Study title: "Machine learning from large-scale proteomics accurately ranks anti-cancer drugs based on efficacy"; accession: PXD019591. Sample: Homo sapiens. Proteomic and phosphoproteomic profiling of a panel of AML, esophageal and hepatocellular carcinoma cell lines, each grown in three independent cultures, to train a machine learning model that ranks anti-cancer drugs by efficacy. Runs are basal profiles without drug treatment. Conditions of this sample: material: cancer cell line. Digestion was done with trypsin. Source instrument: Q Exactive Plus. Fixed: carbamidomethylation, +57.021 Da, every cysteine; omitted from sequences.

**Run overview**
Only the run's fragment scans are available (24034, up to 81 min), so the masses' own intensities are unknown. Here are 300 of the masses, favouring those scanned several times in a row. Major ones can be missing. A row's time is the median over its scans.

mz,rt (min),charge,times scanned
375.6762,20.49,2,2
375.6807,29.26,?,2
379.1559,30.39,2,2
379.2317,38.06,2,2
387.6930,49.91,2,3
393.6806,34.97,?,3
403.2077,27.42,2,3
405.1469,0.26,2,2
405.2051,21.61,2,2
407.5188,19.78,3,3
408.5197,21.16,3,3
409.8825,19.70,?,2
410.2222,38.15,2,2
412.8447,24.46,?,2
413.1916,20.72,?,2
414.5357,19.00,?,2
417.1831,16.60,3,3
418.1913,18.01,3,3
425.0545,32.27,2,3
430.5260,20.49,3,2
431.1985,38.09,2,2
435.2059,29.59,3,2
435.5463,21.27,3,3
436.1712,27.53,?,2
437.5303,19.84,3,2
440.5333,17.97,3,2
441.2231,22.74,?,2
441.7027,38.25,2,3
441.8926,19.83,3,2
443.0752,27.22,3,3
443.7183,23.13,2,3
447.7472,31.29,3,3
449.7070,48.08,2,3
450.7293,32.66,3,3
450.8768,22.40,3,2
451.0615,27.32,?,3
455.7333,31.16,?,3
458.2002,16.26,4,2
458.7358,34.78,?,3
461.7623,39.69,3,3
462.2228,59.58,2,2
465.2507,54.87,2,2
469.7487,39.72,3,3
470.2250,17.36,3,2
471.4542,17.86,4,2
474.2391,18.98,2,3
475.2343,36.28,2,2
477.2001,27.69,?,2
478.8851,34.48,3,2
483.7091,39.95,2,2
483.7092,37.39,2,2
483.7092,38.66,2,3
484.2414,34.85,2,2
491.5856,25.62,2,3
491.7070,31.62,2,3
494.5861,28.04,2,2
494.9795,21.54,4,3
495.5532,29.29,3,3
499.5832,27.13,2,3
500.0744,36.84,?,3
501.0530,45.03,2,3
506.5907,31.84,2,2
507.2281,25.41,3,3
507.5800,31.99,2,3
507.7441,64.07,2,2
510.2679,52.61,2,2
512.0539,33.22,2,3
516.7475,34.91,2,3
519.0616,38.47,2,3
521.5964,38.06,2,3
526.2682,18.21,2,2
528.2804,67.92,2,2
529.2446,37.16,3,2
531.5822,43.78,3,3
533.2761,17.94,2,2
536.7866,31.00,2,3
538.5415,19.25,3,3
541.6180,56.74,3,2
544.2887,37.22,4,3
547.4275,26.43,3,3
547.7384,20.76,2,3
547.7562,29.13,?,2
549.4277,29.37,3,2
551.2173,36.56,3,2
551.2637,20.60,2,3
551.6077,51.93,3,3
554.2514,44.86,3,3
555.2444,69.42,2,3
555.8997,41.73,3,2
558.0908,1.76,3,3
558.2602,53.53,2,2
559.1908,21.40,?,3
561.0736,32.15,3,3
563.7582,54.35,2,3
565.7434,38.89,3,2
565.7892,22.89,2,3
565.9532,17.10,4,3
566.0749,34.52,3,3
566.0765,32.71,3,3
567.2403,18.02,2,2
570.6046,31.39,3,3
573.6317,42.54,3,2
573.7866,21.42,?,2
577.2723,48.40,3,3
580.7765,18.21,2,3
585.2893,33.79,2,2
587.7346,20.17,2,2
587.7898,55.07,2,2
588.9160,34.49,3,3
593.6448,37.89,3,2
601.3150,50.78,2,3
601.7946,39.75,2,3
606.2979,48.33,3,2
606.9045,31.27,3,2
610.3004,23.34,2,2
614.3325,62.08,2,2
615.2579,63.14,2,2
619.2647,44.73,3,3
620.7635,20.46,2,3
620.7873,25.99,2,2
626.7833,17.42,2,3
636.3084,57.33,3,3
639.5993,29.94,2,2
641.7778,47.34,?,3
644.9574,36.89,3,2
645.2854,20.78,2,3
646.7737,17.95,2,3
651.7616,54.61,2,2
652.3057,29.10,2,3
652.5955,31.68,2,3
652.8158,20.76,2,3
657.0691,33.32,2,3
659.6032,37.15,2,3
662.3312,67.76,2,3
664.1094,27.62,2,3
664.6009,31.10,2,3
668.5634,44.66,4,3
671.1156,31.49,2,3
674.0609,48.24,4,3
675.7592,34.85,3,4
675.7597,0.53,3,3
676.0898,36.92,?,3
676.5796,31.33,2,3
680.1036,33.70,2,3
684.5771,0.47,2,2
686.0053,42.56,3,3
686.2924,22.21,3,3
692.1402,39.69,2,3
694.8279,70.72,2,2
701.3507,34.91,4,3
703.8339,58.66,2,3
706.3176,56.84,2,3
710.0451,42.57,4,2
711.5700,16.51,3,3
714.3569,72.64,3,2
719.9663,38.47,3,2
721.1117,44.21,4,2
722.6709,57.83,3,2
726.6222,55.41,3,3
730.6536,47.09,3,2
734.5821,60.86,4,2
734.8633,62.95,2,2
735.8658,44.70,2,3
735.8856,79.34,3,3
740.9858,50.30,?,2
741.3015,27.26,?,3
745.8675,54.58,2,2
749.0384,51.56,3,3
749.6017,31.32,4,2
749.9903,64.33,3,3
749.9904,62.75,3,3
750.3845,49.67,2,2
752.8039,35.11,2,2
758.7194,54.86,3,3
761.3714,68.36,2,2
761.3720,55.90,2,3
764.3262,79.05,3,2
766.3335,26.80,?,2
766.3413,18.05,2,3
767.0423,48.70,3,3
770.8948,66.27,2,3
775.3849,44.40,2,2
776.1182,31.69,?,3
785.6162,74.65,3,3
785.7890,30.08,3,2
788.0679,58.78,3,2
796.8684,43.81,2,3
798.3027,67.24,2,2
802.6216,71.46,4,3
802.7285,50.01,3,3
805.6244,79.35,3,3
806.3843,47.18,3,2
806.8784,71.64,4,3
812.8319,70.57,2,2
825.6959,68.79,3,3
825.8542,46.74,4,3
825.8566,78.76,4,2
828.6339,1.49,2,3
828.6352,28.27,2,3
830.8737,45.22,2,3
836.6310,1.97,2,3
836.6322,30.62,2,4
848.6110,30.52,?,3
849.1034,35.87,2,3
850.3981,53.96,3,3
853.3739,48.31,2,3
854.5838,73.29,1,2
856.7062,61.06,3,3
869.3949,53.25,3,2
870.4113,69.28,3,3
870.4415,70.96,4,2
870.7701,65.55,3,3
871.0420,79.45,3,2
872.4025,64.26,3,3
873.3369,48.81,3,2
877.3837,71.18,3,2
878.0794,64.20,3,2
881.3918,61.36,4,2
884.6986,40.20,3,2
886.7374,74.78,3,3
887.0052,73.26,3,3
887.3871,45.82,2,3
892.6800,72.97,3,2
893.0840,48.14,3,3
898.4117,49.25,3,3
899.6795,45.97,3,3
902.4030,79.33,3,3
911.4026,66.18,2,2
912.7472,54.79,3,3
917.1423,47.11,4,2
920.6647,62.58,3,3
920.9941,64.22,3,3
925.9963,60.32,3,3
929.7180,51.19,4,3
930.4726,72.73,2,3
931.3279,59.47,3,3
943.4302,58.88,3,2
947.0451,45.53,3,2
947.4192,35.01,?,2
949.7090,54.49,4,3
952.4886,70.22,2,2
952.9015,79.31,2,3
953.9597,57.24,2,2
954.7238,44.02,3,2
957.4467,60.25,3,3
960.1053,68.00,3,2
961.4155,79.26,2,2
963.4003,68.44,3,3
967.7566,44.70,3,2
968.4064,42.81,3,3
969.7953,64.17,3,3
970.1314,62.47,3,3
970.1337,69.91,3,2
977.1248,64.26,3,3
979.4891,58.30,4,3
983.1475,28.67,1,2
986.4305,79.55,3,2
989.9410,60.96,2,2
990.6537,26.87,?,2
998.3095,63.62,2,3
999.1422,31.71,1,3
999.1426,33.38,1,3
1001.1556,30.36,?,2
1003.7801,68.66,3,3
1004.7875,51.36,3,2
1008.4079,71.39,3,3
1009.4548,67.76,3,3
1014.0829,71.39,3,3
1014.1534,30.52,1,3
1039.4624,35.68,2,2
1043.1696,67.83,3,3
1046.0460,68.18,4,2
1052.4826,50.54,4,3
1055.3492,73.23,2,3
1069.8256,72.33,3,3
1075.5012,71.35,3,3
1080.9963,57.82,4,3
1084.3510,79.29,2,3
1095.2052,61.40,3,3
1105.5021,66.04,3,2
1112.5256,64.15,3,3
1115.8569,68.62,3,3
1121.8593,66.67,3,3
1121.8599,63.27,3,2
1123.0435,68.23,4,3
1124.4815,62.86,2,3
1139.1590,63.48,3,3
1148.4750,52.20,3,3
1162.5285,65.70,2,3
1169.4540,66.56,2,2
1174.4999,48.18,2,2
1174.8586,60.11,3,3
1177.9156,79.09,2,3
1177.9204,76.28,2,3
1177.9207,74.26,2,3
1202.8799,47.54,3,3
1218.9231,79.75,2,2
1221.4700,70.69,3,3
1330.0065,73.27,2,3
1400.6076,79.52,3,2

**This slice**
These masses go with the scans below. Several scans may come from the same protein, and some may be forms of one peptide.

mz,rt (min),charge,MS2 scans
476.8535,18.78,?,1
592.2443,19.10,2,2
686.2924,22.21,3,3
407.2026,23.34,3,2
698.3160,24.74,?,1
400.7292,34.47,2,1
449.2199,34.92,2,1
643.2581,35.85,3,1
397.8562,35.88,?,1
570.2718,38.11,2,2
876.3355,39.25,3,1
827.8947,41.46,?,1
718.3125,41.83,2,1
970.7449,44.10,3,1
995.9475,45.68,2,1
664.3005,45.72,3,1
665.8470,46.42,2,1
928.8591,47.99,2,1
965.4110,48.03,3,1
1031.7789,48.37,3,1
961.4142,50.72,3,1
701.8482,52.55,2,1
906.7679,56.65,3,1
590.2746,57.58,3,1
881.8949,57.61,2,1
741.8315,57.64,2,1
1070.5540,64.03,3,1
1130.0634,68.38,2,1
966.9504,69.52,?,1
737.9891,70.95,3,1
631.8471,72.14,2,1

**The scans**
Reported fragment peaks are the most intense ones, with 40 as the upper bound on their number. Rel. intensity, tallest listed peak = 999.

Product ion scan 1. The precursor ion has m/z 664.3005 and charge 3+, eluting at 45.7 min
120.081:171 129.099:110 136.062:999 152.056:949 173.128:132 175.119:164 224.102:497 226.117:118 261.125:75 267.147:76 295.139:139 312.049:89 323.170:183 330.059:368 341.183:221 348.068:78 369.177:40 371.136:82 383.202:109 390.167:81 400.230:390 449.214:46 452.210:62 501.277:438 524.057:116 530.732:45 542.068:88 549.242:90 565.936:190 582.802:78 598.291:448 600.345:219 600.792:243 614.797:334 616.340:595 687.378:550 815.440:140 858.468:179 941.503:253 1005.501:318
Peptide call: (pyro)-QGSITS(ph)PQANEQSVTPQR
Match confidence: 65%
Close rivals: (pyro)-QGSIT(ph)SPQANEQSVTPQR (prob. 25%); none of these (prob. 10%)
The doubt is over which residue is modified.
From: Serine/arginine repetitive matrix protein 2 (SRRM2, Q9UQ35)
Matched peaks (top candidate): y1 175.119, y3 400.230, y4 501.277, y5 600.345, y6 687.378, y7 815.440, b4 369.177, y3-17 383.202, b5-18 452.210, a4 341.183

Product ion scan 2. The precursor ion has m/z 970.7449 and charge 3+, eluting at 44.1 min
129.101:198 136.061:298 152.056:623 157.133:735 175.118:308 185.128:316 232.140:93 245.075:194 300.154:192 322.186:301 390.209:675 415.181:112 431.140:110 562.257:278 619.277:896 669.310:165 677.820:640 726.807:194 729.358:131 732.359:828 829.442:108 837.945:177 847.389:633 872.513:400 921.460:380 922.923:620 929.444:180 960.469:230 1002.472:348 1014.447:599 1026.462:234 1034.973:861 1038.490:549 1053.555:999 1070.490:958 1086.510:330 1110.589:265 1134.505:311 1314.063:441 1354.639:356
Peptide call: ALDDEEAGGRPAM(ox)EPGNGS(ph)LDLGGDSAGR
Match confidence: 99%
From: Heterogeneous nuclear ribonucleoprotein U (HNRNPU, Q00839)
Matched peaks: y1 175.118, y2 232.140, y4 390.209, y6 562.257, y7 619.277, y8 732.359, y9 847.389, y10 960.469, y15^2 726.807, b2 185.128, b3 300.154, b4 415.181, b10 1014.447, y12-98 1086.510, y15-98 1354.639, y15-98^2 677.820, y22-98^2 1034.973, y23-98^2 1070.490, a2 157.133, internal DE 245.075

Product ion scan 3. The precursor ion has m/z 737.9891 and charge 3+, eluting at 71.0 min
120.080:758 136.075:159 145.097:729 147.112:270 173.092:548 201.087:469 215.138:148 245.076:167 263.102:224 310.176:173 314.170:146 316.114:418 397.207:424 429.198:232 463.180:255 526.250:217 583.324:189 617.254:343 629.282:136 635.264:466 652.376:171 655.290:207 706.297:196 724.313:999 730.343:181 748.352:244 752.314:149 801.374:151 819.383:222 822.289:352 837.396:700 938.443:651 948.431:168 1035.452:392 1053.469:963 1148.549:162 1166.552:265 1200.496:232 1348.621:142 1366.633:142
Peptide call: TAFDEAIAELDTLS(ph)EESYK
Match confidence: 99%
From: 14-3-3 protein zeta/delta (YWHAZ, P63104)
Matched peaks: y1 147.112, y2 310.176, y3 397.207, y4 526.250, y5 655.290, y6 822.289, b2 173.092, b6 635.264, b7 748.352, b8 819.383, b9 948.431, y6-98 724.313, y7-98 837.396, y8-98 938.443, y9-98 1053.469, y10-98 1166.552, y12-98 1366.633, b6-18 617.254, b7-18 730.343, b8-18 801.374, a2 145.097, internal EA 201.087, internal TL 215.138, internal DE 245.076, internal FD 263.102, internal EAI 314.170, internal DEA 316.114, internal DEAI 429.198, internal AFDE 463.180, F immonium 120.080, Y immonium 136.075

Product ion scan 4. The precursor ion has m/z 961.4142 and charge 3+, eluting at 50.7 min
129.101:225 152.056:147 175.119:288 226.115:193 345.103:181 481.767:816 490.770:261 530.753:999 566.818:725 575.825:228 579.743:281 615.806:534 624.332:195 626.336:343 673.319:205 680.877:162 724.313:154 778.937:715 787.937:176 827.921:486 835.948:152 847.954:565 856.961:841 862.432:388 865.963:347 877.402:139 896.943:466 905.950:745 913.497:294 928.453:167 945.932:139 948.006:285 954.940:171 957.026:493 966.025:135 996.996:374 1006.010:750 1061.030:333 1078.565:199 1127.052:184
Peptide call: AGMSSNQSISS(ph)PVLDAVPRT(ph)PS(ph)RER
Match confidence: 75%
Close rivals: AGMSSNQSIS(ph)SPVLDAVPRT(ph)PS(ph)RER (prob. 10%); none of these (prob. 15%)
The doubt is over which residue is modified.
From: Serine/arginine repetitive matrix protein 2 (SRRM2, Q9UQ35)
Matched peaks (top candidate): y1 175.119, y5 724.313, y8^2 579.743, y5-98 626.336, y8-98^2 530.753, y10-98^2 615.806, y11-98^2 673.319, y14-98^2 827.921, y16-98^2 954.940

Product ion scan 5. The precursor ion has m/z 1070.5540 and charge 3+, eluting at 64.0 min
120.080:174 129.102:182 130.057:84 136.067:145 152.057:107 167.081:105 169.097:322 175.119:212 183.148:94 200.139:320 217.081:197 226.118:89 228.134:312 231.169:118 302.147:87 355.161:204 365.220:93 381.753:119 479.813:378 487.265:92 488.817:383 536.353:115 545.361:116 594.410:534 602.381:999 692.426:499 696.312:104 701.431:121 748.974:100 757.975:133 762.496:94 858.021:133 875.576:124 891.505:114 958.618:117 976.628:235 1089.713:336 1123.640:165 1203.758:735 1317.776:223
Peptide call: RKPVLPALTINPTIAEGPS(ph)PTSEGASEANLV
Match confidence: 55%
Close rivals: RKPVLPALTINPTIAEGPSPTSEGAS(ph)EANLV (prob. 15%); RKPVLPALTINPTIAEGPSPTS(ph)EGASEANLV (prob. 15%); RKPVLPALTINPTIAEGPSPT(ph)SEGASEANLV (prob. 5%)
The doubt is over which residue is modified.
From: Dual specificity mitogen-activated protein kinase kinase 2 (MAP2K2, P36507)
Matched peaks (top candidate): y2 231.169, b5 594.410, b7 762.496, b7^2 381.753, b8 875.576, b9 976.628, b9^2 488.817, b10 1089.713, b10^2 545.361, b11 1203.758, b11^2 602.381, b13^2 701.431, b14^2 757.975, b16^2 858.021, b9-18 958.618, b9-18^2 479.813, b10-18^2 536.353, b13-18^2 692.426, b14-18^2 748.974, internal PA 169.097, internal IN-28 200.139, internal SE 217.081, internal IN 228.134, internal AEGP 355.161

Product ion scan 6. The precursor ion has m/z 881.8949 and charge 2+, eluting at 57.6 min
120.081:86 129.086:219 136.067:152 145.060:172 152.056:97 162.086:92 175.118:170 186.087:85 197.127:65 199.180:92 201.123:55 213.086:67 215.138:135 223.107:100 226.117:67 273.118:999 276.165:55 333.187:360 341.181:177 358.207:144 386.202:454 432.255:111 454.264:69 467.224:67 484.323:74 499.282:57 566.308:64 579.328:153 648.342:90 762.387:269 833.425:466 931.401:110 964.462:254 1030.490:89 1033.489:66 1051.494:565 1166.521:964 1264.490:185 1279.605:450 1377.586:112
Peptide call: SGQLIDSMANS(ph)FVGTR
Match confidence: 99%
From: Dual specificity mitogen-activated protein kinase kinase 2 (MAP2K2, P36507) (or a close relative)
Matched peaks: y1 175.118, y2 276.165, y3 333.187, y4 432.255, y5 579.328, y8 931.401, y11 1264.490, y12 1377.586, b2 145.060, b3 273.118, b4 386.202, b5 499.282, y6-98 648.342, y7-98 762.387, y8-98 833.425, y9-98 964.462, y10-98 1051.494, y11-98 1166.521, y12-98 1279.605, a4 358.207, internal GQ 186.087, F immonium 120.081

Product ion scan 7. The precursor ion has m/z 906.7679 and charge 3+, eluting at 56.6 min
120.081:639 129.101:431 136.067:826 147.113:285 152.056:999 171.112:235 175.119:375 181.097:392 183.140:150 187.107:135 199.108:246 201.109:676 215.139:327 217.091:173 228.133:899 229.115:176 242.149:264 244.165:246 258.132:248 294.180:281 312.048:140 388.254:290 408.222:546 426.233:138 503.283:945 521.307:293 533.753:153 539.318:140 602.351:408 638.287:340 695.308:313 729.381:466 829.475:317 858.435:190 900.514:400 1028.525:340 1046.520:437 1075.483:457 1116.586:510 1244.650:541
Peptide call: INPTIAEGPS(ph)PTSEGASEANLVDLQK
Match confidence: 70%
Close rivals: INPTIAEGPSPTS(ph)EGASEANLVDLQK (prob. 10%); INPTIAEGPSPT(ph)SEGASEANLVDLQK (prob. 5%)
The doubt is over which residue is modified.
From: Dual specificity mitogen-activated protein kinase kinase 2 (MAP2K2, P36507)
Matched peaks (top candidate): y1 147.113, y3 388.254, y4 503.283, y5 602.351, y7 829.475, y8 900.514, y10 1116.586, y12 1244.650, b2 228.133, b4 426.233, b5 539.318, y1-18 129.101, b4-18 408.222, b5-18 521.307

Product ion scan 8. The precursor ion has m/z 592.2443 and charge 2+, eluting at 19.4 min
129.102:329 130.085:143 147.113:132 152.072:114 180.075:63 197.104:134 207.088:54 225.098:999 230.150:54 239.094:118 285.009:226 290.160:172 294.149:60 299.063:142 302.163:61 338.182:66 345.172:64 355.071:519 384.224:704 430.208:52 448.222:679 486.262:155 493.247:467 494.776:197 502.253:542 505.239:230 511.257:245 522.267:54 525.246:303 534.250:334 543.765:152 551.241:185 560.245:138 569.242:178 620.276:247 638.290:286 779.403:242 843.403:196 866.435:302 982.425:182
Peptide call: HSLSGSS(ph)PGM(ox)K
Match confidence: 55%
Close rivals: HSLS(ph)GSSPGM(ox)K (prob. 30%); HSLSGS(ph)SPGM(ox)K (prob. 10%)
The doubt is over which residue is modified.
From: Serine/arginine repetitive matrix protein 2 (SRRM2, Q9UQ35)
Matched peaks (top candidate): y1 147.113, y2 294.149, y4 448.222, b2 225.098, b3 338.182, y1-18 129.102, y1-17 130.085, y2-64 230.150, y4-64 384.224, y10-64 982.425, b2-18 207.088, b7-98 638.290, a2 197.104, precursor-64^2 560.245

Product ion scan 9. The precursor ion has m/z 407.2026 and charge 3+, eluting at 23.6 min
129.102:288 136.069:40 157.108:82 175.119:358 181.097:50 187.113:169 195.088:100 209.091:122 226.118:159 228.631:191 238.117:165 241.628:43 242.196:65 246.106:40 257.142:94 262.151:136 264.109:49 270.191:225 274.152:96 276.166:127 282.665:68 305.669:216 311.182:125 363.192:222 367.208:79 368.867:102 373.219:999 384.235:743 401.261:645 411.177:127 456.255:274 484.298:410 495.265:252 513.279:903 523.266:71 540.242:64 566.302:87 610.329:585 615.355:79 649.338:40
Peptide call: RLNQPGT(ph)PTR
Match confidence: 99%
From: Dual specificity mitogen-activated protein kinase kinase 2 (MAP2K2, P36507)
Matched peaks: y1 175.119, y2 276.166, y3 373.219, y3^2 187.113, b2 270.191, b3 384.235, y1-18 157.108, y4-98 456.255, y4-98^2 228.631, y5-98 513.279, y5-98^2 257.142, y6-98 610.329, y6-98^2 305.669, b3-17 367.208, b4-17 495.265, b6-17 649.338, a2 242.196, internal QP 226.118

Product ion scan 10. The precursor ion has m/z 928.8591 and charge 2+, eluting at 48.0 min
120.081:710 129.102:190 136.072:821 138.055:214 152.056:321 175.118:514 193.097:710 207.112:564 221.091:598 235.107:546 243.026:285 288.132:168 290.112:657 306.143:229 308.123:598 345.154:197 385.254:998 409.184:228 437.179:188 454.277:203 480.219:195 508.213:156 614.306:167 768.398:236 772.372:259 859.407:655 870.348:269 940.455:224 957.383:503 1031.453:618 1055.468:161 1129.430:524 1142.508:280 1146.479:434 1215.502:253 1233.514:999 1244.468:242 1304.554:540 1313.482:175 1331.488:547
Peptide call: GYSFASDGDSGTCS(ph)PLR
Match confidence: 99%
From: Alpha-adducin (ADD1, P35611)
Matched peaks: y1 175.118, y3 385.254, y7 870.348, y8 957.383, y10 1129.430, y11 1244.468, y12 1331.488, b2 221.091, b3 308.123, y4-98 454.277, y5-98 614.306, y7-98 772.372, y8-98 859.407, y10-98 1031.453, y11-98 1146.479, y12-98 1233.514, y12-18 1313.482, y13-98 1304.554, b3-18 290.112, b4-18 437.179, b5-18 508.213, a2 193.097, internal SF-28 207.112, internal SF 235.107, internal SFA-18 288.132, internal SFA 306.143, F immonium 120.081

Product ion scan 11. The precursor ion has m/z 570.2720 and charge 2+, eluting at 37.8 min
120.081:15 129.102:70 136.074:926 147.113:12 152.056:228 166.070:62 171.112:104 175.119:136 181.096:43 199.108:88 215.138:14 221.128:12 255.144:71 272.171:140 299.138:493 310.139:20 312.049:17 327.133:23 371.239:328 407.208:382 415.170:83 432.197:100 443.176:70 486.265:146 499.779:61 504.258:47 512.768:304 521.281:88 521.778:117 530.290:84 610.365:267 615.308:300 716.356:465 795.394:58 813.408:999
Peptide call: YYPTEDVPR
Match confidence: 99%
From: Large ribosomal subunit protein eL6 (RPL6, Q02878)
Matched peaks: y1 175.119, y2 272.171, y3 371.239, y4 486.265, y5 615.308, y6 716.356, y7 813.408, y7^2 407.208, b2 327.133, y2-17 255.144, y7-18 795.394, a2 299.138, internal PT-28 171.112, internal PT-18 181.096, internal PT 199.108, internal PTED 443.176, Y immonium 136.074

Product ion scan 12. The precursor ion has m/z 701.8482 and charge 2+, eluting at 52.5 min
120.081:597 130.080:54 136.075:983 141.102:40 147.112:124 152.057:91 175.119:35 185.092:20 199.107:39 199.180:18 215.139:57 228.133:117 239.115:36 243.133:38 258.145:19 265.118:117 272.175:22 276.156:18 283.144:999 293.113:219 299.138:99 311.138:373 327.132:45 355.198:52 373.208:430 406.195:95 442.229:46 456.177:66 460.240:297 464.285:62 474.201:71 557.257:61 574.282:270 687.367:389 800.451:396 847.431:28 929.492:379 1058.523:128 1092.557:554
Peptide call: FYYEILNSPEK
Match confidence: 99%
From: 14-3-3 protein zeta/delta (YWHAZ, P63104) (or a close relative)
Matched peaks: y1 147.112, y2 276.156, y3 373.208, y4 460.240, y5 574.282, y6 687.367, y7 800.451, y8 929.492, y9 1092.557, b2 311.138, b3 474.201, y2-18 258.145, y3-18 355.198, y4-18 442.229, y5-17 557.257, a2 283.144, internal SP 185.092, internal EI-28 215.139, internal LN 228.133, internal EI 243.133, internal YE-28 265.118, internal YE 293.113, internal YY-28 299.138, internal YY 327.132, internal YEI 406.195, internal YYE 456.177, F immonium 120.081, Y immonium 136.075

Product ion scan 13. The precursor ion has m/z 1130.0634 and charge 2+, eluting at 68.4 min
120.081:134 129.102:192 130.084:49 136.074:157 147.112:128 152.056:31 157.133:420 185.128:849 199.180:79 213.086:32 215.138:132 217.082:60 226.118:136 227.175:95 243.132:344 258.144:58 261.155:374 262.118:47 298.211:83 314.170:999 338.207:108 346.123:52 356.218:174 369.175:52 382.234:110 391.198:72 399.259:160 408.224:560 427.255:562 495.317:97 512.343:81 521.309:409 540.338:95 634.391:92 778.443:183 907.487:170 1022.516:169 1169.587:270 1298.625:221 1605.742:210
Peptide call: ALELLNSGYEFDEGSIIFNK
Match confidence: 99%
From: ATP synthase F(1) complex subunit gamma, mitochondrial (ATP5F1C, P36542)
Matched peaks: y1 147.112, y2 261.155, y3 408.224, y4 521.309, y5 634.391, y7 778.443, y8 907.487, y9 1022.516, y10 1169.587, y11 1298.625, y14 1605.742, b2 185.128, b3 314.170, b4 427.255, b5 540.338, y1-18 129.102, y1-17 130.084, y3-17 391.198, a2 157.133, a4 399.259, a5 512.343, internal LL-28 199.180, internal LE-28 215.138, internal LL 227.175, internal LE 243.132, internal GSI 258.144, internal FN 262.118, internal LEL-18 338.207, internal LEL 356.218, F immonium 120.081, Y immonium 136.074

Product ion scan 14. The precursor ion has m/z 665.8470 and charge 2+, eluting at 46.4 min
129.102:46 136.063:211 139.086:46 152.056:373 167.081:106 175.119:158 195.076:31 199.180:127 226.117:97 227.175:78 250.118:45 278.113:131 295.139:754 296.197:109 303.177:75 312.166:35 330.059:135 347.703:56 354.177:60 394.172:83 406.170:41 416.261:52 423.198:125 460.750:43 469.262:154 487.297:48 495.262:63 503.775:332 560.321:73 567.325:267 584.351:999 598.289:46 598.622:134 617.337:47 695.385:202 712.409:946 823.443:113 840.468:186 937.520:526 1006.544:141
Peptide call: LLS(ph)PQQPALQR
Match confidence: 99%
From: Myocyte-specific enhancer factor 2D (MEF2D, Q14814)
Matched peaks: y1 175.119, y2 303.177, y3 416.261, y4 487.297, y5 584.351, y6 712.409, y7 840.468, y8 937.520, y8^2 469.262, b2 227.175, b3 394.172, y5-17 567.325, y6-17 695.385, y7-17 823.443, y8-17^2 460.750, y9-98 1006.544, y9-98^2 503.775, y10-98^2 560.321, b3-98 296.197, a2 199.180, internal PQ 226.117, internal PQQ 354.177

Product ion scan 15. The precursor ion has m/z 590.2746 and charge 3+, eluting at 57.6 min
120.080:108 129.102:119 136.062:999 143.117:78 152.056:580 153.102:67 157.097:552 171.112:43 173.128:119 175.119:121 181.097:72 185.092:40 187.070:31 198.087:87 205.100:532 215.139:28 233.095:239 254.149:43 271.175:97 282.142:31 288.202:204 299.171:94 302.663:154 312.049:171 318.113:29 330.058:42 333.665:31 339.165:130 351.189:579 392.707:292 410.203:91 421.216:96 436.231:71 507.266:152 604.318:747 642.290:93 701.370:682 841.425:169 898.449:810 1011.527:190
Peptide call: TMEGIGAIGGT(ph)PPAFNR
Match confidence: 99%
From: Non-POU domain-containing octamer-binding protein (NONO, Q15233)
Matched peaks: y1 175.119, y3 436.231, y4 507.266, y5 604.318, y5^2 302.663, y6 701.370, y6^2 351.189, b2 233.095, y7-98^2 392.707, y8-98 841.425, y8-98^2 421.216, y9-98 898.449, y10-98 1011.527, b7-18 642.290, a2 205.100, internal GI-28 143.117, internal GI 171.112, internal EG 187.070, internal GIGA 299.171, internal MEG 318.113, F immonium 120.080

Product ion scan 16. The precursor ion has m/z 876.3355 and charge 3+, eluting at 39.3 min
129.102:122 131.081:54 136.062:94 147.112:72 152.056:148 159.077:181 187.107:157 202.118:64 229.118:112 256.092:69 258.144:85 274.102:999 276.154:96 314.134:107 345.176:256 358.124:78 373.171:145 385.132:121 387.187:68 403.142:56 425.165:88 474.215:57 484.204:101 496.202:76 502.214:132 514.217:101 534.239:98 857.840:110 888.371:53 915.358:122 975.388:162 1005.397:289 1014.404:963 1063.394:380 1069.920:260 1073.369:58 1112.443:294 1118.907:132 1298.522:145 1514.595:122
Peptide call: TGDVEPTDAESEWHS(ph)ENEEEEK
Match confidence: 99%
From: Nucleosome assembly protein 1-like 4 (NAP1L4, Q99733)
Matched peaks: y1 147.112, y2 276.154, y4 534.239, y8 1073.369, y17^2 1063.394, b2 159.077, b3 274.102, b4 373.171, b5 502.214, y1-18 129.102, y2-18 258.144, y3-18 387.187, y8-98 975.388, y9-98 1112.443, y10-98 1298.522, y12-98 1514.595, y14-98^2 857.840, y15-98^2 915.358, y17-98^2 1014.404, y18-18^2 1118.907, b3-18 256.092, b5-18 484.204, a2 131.081, a4 345.176, a5 474.215, internal VE 229.118, internal PTD 314.134, internal DAES 403.142, internal PTDAE 514.217

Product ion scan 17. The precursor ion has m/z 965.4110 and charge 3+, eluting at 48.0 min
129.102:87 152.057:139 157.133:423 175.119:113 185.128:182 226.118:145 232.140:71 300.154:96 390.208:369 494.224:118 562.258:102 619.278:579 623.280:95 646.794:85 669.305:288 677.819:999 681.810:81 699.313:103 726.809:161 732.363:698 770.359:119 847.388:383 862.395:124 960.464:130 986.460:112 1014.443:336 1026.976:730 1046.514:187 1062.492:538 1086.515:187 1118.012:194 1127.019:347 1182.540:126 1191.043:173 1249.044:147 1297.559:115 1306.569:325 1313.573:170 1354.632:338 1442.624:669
Compared with scan 2, the neutral mass is about 16.00 Da lighter. The peaks in common include that scan's y2, y4, y6, y7, y8, y9, y10 and y15^2.
Peptide call: ALDDEEAGGRPAMEPGNGS(ph)LDLGGDSAGR
Match confidence: 99%
From: Heterogeneous nuclear ribonucleoprotein U (HNRNPU, Q00839)
Matched peaks: y1 175.119, y2 232.140, y4 390.208, y6 562.258, y7 619.278, y8 732.363, y9 847.388, y10 960.464, y15^2 726.809, b2 185.128, b3 300.154, b10 1014.443, b12 1182.540, b13 1313.573, b14 1442.624, y12-98 1086.515, y15-98 1354.632, y15-98^2 677.819, y22-98^2 1026.976, y23-98^2 1062.492, y24-98^2 1127.019, y26-98^2 1249.044, y27-98^2 1306.569, b23-98^2 1118.012, a2 157.133

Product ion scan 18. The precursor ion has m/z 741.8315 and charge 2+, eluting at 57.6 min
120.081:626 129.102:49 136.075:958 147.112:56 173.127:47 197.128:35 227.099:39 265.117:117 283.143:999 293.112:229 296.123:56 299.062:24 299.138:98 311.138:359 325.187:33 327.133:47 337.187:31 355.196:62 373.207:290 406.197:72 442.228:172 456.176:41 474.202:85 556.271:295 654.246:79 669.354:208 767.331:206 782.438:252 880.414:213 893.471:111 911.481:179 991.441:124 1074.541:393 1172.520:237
Against scan 12, this peptide measures about 79.97 Da heavier. The peaks in common include scan 12's b2, b3, y1 and y3. Shifted by that mass: scan 12's y5 to 654.246, y6 to 767.331, y7 to 880.414, y9 to 1172.520.
Peptide call: FYYEILNS(ph)PEK
Match confidence: 99%
From: 14-3-3 protein zeta/delta (YWHAZ, P63104) (or a close relative)
Matched peaks: y1 147.112, y3 373.207, y5 654.246, y6 767.331, y7 880.414, y9 1172.520, b2 311.138, b3 474.202, y1-18 129.102, y3-18 355.196, y4-98 442.228, y5-98 556.271, y6-98 669.354, y7-98 782.438, y8-98 911.481, y8-18 991.441, y9-98 1074.541, a2 283.143, internal YE-28 265.117, internal YE 293.112, internal YY-28 299.138, internal YY 327.133, internal YEI 406.197, internal YYE 456.176, F immonium 120.081, Y immonium 136.075

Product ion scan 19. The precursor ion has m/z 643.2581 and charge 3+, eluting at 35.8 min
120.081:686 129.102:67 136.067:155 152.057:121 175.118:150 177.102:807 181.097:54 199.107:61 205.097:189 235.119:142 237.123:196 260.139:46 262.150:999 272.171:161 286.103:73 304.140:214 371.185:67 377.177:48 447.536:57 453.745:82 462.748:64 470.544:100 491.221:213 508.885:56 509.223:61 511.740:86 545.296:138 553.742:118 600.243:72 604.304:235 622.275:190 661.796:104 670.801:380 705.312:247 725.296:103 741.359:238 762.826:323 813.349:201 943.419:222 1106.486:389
Peptide call: GFTDS(ph)PHYSDHLNDSR
Match confidence: 99%
From: Transcription factor 12 (TCF12, Q99081)
Matched peaks: y1 175.118, y2 262.150, y3 377.177, y4 491.221, y5 604.304, y6 741.359, y6^2 371.185, y8 943.419, y9 1106.486, y9^2 553.742, y10^2 622.275, y11^2 670.801, b2 205.097, y11-18^2 661.796, y12-98^2 705.312, y13-98^2 762.826, y14-98^2 813.349, a2 177.102, internal PH 235.119, internal PHYSD 600.243, F immonium 120.081

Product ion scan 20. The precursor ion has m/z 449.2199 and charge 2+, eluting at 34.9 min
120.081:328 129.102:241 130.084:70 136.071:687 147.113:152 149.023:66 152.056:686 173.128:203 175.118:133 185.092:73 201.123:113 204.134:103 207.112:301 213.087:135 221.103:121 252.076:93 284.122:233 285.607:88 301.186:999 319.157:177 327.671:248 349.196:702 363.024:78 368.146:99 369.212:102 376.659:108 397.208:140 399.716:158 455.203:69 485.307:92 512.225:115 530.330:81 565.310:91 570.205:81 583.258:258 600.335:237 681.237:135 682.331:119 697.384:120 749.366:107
Peptide call: KWAGS(ph)LR
Match confidence: 70%
Close rivals: none of these (prob. 30%)
From: Neuralized-like protein 4 (NEURL4, Q96JN8), if the peptide is right
Matched peaks: y1 175.118, y3 455.203, y4 512.225, y5 583.258, y6-17^2 376.659

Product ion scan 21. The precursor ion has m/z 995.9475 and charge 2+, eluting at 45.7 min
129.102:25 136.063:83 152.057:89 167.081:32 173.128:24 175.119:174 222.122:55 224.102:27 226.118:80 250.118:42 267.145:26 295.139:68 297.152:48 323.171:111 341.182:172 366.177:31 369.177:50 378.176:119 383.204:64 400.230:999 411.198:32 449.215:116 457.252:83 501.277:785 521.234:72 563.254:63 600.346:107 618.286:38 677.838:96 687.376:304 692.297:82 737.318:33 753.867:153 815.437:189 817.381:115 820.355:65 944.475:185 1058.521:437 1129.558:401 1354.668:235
Peptide call: (pyro)-QGSITS(ph)PQANEQSVTPQR
Match confidence: 75%
Close rivals: (pyro)-QGSIT(ph)SPQANEQSVTPQR (prob. 25%)
The doubt is over which residue is modified.
From: Serine/arginine repetitive matrix protein 2 (SRRM2, Q9UQ35)
Matched peaks (top candidate): y1 175.119, y3 400.230, y4 501.277, y5 600.346, y6 687.376, y7 815.437, y8 944.475, y9 1058.521, y10 1129.558, y12 1354.668, y12^2 677.838, b4 369.177, y3-17 383.204, a4 341.182, internal PQ 226.118, internal PQAN 411.198

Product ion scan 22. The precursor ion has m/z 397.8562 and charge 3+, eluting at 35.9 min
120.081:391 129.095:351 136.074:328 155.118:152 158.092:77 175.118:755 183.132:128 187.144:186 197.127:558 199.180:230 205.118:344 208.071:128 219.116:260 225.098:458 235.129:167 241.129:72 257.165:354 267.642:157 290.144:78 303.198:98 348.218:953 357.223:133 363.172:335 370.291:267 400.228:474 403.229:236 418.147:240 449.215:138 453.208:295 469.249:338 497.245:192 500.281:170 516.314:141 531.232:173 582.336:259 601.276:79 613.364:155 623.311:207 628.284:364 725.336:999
Peptide call: ELSHPPLY(ph)R
Match confidence: 99%
From: Son of sevenless homolog 2 (SOS2, Q07890)
Matched peaks: y1 175.118, y2 418.147, y3 531.232, y4 628.284, y5 725.336, y5^2 363.172, y1-17 158.092, b4-18 449.215, Y immonium 136.074

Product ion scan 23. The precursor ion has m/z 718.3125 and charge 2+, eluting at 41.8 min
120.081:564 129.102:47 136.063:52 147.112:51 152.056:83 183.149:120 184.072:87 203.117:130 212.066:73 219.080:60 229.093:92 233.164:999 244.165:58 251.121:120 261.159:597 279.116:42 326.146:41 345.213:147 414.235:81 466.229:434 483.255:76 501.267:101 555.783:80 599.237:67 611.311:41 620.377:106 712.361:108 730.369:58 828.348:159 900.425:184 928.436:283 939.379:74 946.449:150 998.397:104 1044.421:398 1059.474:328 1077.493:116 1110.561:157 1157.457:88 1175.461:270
Peptide call: IFMSETQSS(ph)PTK
Match confidence: 90%
Close rivals: IFMSETQS(ph)SPTK (prob. 5%)
The doubt is over which residue is modified.
From: E3 SUMO-protein ligase PIAS2 (PIAS2, O75928)
Matched peaks (top candidate): y1 147.112, y3 345.213, y5 599.237, y7 828.348, y9 1044.421, y10 1175.461, b2 261.159, y1-18 129.102, y4-98 414.235, y5-98 501.267, y7-98 730.369, y8-18 939.379, y9-98 946.449, y10-98 1077.493, y10-18 1157.457, a2 233.164, internal MS 219.080, internal FM-28 251.121, internal FM 279.116, F immonium 120.081

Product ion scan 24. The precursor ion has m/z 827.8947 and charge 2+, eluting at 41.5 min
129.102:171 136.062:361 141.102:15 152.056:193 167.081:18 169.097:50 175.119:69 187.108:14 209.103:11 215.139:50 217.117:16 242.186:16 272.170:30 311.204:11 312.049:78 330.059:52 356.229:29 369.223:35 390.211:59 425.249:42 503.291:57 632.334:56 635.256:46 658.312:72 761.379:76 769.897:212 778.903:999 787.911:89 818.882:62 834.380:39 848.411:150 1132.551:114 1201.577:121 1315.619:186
Peptide call: KLNS(ph)GGGLSEELGSAR
Match confidence: 99%
From: Histone-lysine N-methyltransferase EHMT2 (EHMT2, Q96KQ7)
Matched peaks: y1 175.119, y4 390.211, y5 503.291, y6 632.334, y7 761.379, y8 848.411, y12 1132.551, b2 242.186, b3 356.229, y13-98 1201.577, y14-98 1315.619, y14-98^2 658.312, b4-98 425.249, precursor-98^2 778.903, precursor-18^2 818.882

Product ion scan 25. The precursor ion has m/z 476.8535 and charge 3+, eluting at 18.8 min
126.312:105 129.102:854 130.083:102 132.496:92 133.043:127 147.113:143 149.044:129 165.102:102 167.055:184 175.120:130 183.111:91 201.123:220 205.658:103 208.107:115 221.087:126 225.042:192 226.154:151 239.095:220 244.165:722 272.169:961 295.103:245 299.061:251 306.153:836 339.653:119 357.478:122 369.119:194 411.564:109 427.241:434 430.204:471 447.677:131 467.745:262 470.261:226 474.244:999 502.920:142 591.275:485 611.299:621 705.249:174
Peptide call: GRSECDSS(ph)PEPK
Match confidence: 65%
Close rivals: GRSECDS(ph)SPEPK (prob. 20%)
The doubt is over which residue is modified.
From: Serine/arginine repetitive matrix protein 2 (SRRM2, Q9UQ35)
Matched peaks (top candidate): y1 147.113, y2 244.165, y4 470.261, b4 430.204, y1-18 129.102, y2-18 226.154, C(cam) immonium 133.043

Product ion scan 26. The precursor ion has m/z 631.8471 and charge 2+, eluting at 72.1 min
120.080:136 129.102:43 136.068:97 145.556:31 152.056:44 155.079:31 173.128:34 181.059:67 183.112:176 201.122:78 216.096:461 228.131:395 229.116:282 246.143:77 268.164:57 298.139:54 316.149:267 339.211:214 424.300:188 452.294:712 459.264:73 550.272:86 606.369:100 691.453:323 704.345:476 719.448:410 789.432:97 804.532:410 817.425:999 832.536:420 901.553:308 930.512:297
Peptide call: RLS(ph)LPGLLSQV
Match confidence: 99%
From: Alsin (ALS2, Q96Q42)
Matched peaks: y2 246.143, b4 550.272, b6 704.345, b7 817.425, b8 930.512, y2-18 228.131, y2-17 229.116, y3-17 316.149, b3-98 339.211, b4-98 452.294, b6-98 606.369, b7-98 719.448, b8-98 832.536, a7 789.432, internal PG 155.079, internal LS-28 173.128, internal LS-18 183.112, internal LS 201.122, internal SQ 216.096, internal LPG 268.164

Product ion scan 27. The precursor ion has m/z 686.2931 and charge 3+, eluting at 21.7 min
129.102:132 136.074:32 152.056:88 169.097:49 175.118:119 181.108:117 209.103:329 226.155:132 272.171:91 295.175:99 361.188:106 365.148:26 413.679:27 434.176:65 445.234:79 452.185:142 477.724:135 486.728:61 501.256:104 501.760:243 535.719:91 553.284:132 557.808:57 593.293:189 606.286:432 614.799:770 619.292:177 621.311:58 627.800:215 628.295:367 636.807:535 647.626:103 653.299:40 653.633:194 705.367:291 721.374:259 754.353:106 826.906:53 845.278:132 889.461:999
Peptide call: HASSS(ph)PES(ph)PKPAPAPGSHR
Match confidence: 60%
Close rivals: HAS(ph)SSPES(ph)PKPAPAPGSHR (prob. 15%); HASS(ph)SPES(ph)PKPAPAPGSHR (prob. 10%)
The doubt is over which residue is modified.
From: Serine/arginine repetitive matrix protein 2 (SRRM2, Q9UQ35)
Matched peaks (top candidate): y1 175.118, y5 553.284, y7 721.374, y7^2 361.188, y9 889.461, y9^2 445.234, y11^2 557.808, y14^2 754.353, b2 209.103, y14-98^2 705.367, b5-98 452.185, b8-98 845.278, b10-98^2 535.719, a2 181.108, precursor-98^3 653.633, internal PA 169.097, internal PK 226.155

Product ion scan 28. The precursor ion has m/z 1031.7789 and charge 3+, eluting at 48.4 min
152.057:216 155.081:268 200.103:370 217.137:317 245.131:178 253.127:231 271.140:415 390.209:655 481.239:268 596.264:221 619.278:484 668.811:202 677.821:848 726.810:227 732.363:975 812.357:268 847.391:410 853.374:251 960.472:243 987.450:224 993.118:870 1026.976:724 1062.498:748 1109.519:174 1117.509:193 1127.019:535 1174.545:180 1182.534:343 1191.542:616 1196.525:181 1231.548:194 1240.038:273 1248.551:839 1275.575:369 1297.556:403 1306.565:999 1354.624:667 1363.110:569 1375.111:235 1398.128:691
Against scan 17, this peptide measures about 199.10 Da heavier. Shared peaks include scan 17's y4, y7, y8, y9, y10 and y15^2.
Peptide call: QAALDDEEAGGRPAMEPGNGS(ph)LDLGGDSAGR
Match confidence: 90%
From: Heterogeneous nuclear ribonucleoprotein U (HNRNPU, Q00839)
Matched peaks: y4 390.209, y7 619.278, y8 732.363, y9 847.391, y10 960.472, y15^2 726.810, b2 200.103, b3 271.140, y15-98 1354.624, y15-98^2 677.821, y22-98^2 1026.976, y23-98^2 1062.498, y24-98^2 1127.019, y25-98^2 1191.542, y27-98^2 1306.565, y28-98^2 1363.110, b3-18 253.127, b5-18 481.239, b6-18 596.264, b12-17 1196.525, b16-18^2 812.357, internal PG 155.081

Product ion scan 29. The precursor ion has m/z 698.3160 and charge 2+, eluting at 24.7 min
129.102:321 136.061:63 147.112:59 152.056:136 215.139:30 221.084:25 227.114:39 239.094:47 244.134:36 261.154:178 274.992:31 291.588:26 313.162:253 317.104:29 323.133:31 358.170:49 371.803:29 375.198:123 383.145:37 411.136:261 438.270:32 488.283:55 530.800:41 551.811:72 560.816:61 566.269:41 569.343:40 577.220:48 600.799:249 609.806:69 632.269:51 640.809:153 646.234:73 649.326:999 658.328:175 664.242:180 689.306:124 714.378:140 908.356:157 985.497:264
Peptide call: SRS(ph)PSSPELNNK
Match confidence: 95%
From: Serine/arginine repetitive matrix protein 2 (SRRM2, Q9UQ35)
Matched peaks: y1 147.112, y2 261.154, y3 375.198, y4 488.283, y6 714.378, y9 985.497, b3 411.136, b8 908.356, y1-18 129.102, y2-17 244.134, y3-17 358.170, b2-17 227.114, b3-98 313.162, b5-18 577.220, b6-18 664.242, a3 383.145, precursor-98^2 649.326, precursor-18^2 689.306

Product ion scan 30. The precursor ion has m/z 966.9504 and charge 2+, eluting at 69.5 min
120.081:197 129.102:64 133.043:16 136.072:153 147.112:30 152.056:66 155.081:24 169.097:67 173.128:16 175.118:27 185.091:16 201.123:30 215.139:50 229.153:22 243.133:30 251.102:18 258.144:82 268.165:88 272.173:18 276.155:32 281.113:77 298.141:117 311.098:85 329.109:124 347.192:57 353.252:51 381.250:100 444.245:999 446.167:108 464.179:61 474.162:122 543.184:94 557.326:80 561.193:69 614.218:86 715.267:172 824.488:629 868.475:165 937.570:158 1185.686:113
Peptide call: S(ph)SGDYSATFLPGLIPAEK
Match confidence: 35%
Close rivals: SSGDYS(ph)ATFLPGLIPAEK (prob. 25%); SS(ph)GDYSATFLPGLIPAEK (prob. 20%); SSGDY(ph)SATFLPGLIPAEK (prob. 15%)
The doubt is over which residue is modified.
From: Deubiquitinating protein VCPIP1 (VCPIP1, Q96JH7)
Matched peaks (top candidate): y1 147.112, y2 276.155, y3 347.192, y4 444.245, y5 557.326, y8 824.488, y9 937.570, y11 1185.686, y1-18 129.102, y2-18 258.144, b4-98 329.109, internal PG 155.081, internal PA 169.097, internal YS 251.102, internal LPG 268.165, internal PAE 298.141, internal LPGL 381.250, F immonium 120.081

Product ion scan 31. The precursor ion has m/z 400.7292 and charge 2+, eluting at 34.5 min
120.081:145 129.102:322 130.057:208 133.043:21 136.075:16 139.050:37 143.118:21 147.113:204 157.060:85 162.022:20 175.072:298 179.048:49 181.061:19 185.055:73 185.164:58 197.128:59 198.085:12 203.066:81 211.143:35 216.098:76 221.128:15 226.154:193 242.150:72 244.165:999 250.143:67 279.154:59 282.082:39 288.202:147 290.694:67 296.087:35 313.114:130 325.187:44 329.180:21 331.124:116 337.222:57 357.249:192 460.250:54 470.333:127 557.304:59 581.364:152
Peptide call: DSQILPK
Match confidence: 99%
From: Large ribosomal subunit protein eL6 (RPL6, Q02878)
Matched peaks: y1 147.113, y2 244.165, y3 357.249, y4 470.333, b2 203.066, b3 331.124, y1-18 129.102, y2-18 226.154, y5-17 581.364, b2-18 185.055, b3-18 313.114, a2 175.072, internal SQ-18 198.085, internal LP 211.143, internal SQ 216.098, internal QI 242.150, internal SQI 329.180

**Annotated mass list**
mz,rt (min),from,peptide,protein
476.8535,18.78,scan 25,GRSECDSS(ph)PEPK (site uncertain),SRRM2
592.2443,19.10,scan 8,HSLSGSS(ph)PGM(ox)K (site uncertain),SRRM2
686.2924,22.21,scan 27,HASSS(ph)PES(ph)PKPAPAPGSHR (site uncertain),SRRM2
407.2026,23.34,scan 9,RLNQPGT(ph)PTR,MAP2K2
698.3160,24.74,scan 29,SRS(ph)PSSPELNNK,SRRM2
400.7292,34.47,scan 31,DSQILPK,RPL6
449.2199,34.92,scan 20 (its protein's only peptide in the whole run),KWAGS(ph)LR (uncertain),"NEURL4, if the peptide is right (rests on one peptide)"
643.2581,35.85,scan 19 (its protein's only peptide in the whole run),GFTDS(ph)PHYSDHLNDSR,TCF12 (rests on one peptide)
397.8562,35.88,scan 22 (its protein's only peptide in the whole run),ELSHPPLY(ph)R,SOS2 (rests on one peptide)
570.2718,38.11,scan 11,YYPTEDVPR,RPL6
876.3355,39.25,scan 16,TGDVEPTDAESEWHS(ph)ENEEEEK,NAP1L4
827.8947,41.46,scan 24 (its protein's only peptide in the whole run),KLNS(ph)GGGLSEELGSAR,EHMT2 (rests on one peptide)
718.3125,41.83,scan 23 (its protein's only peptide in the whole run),IFMSETQSS(ph)PTK (site uncertain),PIAS2 (rests on one peptide)
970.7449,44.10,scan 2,ALDDEEAGGRPAM(ox)EPGNGS(ph)LDLGGDSAGR,HNRNPU
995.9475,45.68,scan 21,(pyro)-QGSITS(ph)PQANEQSVTPQR (site uncertain),SRRM2
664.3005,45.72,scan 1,(pyro)-QGSITS(ph)PQANEQSVTPQR (site uncertain),SRRM2
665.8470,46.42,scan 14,LLS(ph)PQQPALQR,MEF2D
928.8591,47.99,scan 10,GYSFASDGDSGTCS(ph)PLR,ADD1
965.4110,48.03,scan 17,ALDDEEAGGRPAMEPGNGS(ph)LDLGGDSAGR,HNRNPU
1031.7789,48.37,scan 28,QAALDDEEAGGRPAMEPGNGS(ph)LDLGGDSAGR,HNRNPU
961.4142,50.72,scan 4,AGMSSNQSISS(ph)PVLDAVPRT(ph)PS(ph)RER (site uncertain),SRRM2
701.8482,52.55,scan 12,FYYEILNSPEK,YWHAZ (or a close relative)
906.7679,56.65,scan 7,INPTIAEGPS(ph)PTSEGASEANLVDLQK (site uncertain),MAP2K2
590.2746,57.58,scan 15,TMEGIGAIGGT(ph)PPAFNR,NONO
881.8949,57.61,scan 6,SGQLIDSMANS(ph)FVGTR,MAP2K2 (or a close relative)
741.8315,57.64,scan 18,FYYEILNS(ph)PEK,YWHAZ (or a close relative)
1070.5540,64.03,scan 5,RKPVLPALTINPTIAEGPS(ph)PTSEGASEANLV (site uncertain),MAP2K2
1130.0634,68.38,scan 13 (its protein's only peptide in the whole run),ALELLNSGYEFDEGSIIFNK,ATP5F1C (rests on one peptide)
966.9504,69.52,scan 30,S(ph)SGDYSATFLPGLIPAEK (site uncertain),VCPIP1
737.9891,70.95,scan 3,TAFDEAIAELDTLS(ph)EESYK,YWHAZ
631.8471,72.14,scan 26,RLS(ph)LPGLLSQV,ALS2

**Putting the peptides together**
- Scans 1, 4, 8, 21, 25, 27 and 29: 6 peptides of Serine/arginine repetitive matrix protein 2 (SRRM2, Q9UQ35). These scans cover residues 433-451, 852-869, 1394-1418, 1457-1467, 1476-1487 and 1497-1508 of its 2752 residues.
- Scans 2, 17 and 28: 2 peptides of Heterogeneous nuclear ribonucleoprotein U (HNRNPU, Q00839). These scans cover residues 39-69 of its 825 residues.
- Scans 3, 12 and 18: 2 peptides of 14-3-3 protein zeta/delta (YWHAZ, P63104). These scans cover residues 177-187 and 194-212 of its 245 residues. 1 of the peptides could also come from a close relative.
- Scans 5, 6, 7 and 9: 4 peptides of Dual specificity mitogen-activated protein kinase kinase 2 (MAP2K2, P36507). These scans cover residues 5-39, 216-231 and 388-397 of its 400 residues. 1 of the peptides could also come from a close relative.
- Scans 11 and 31: 2 peptides of Large ribosomal subunit protein eL6 (RPL6, Q02878). These scans cover residues 115-123 and 254-260 of its 288 residues.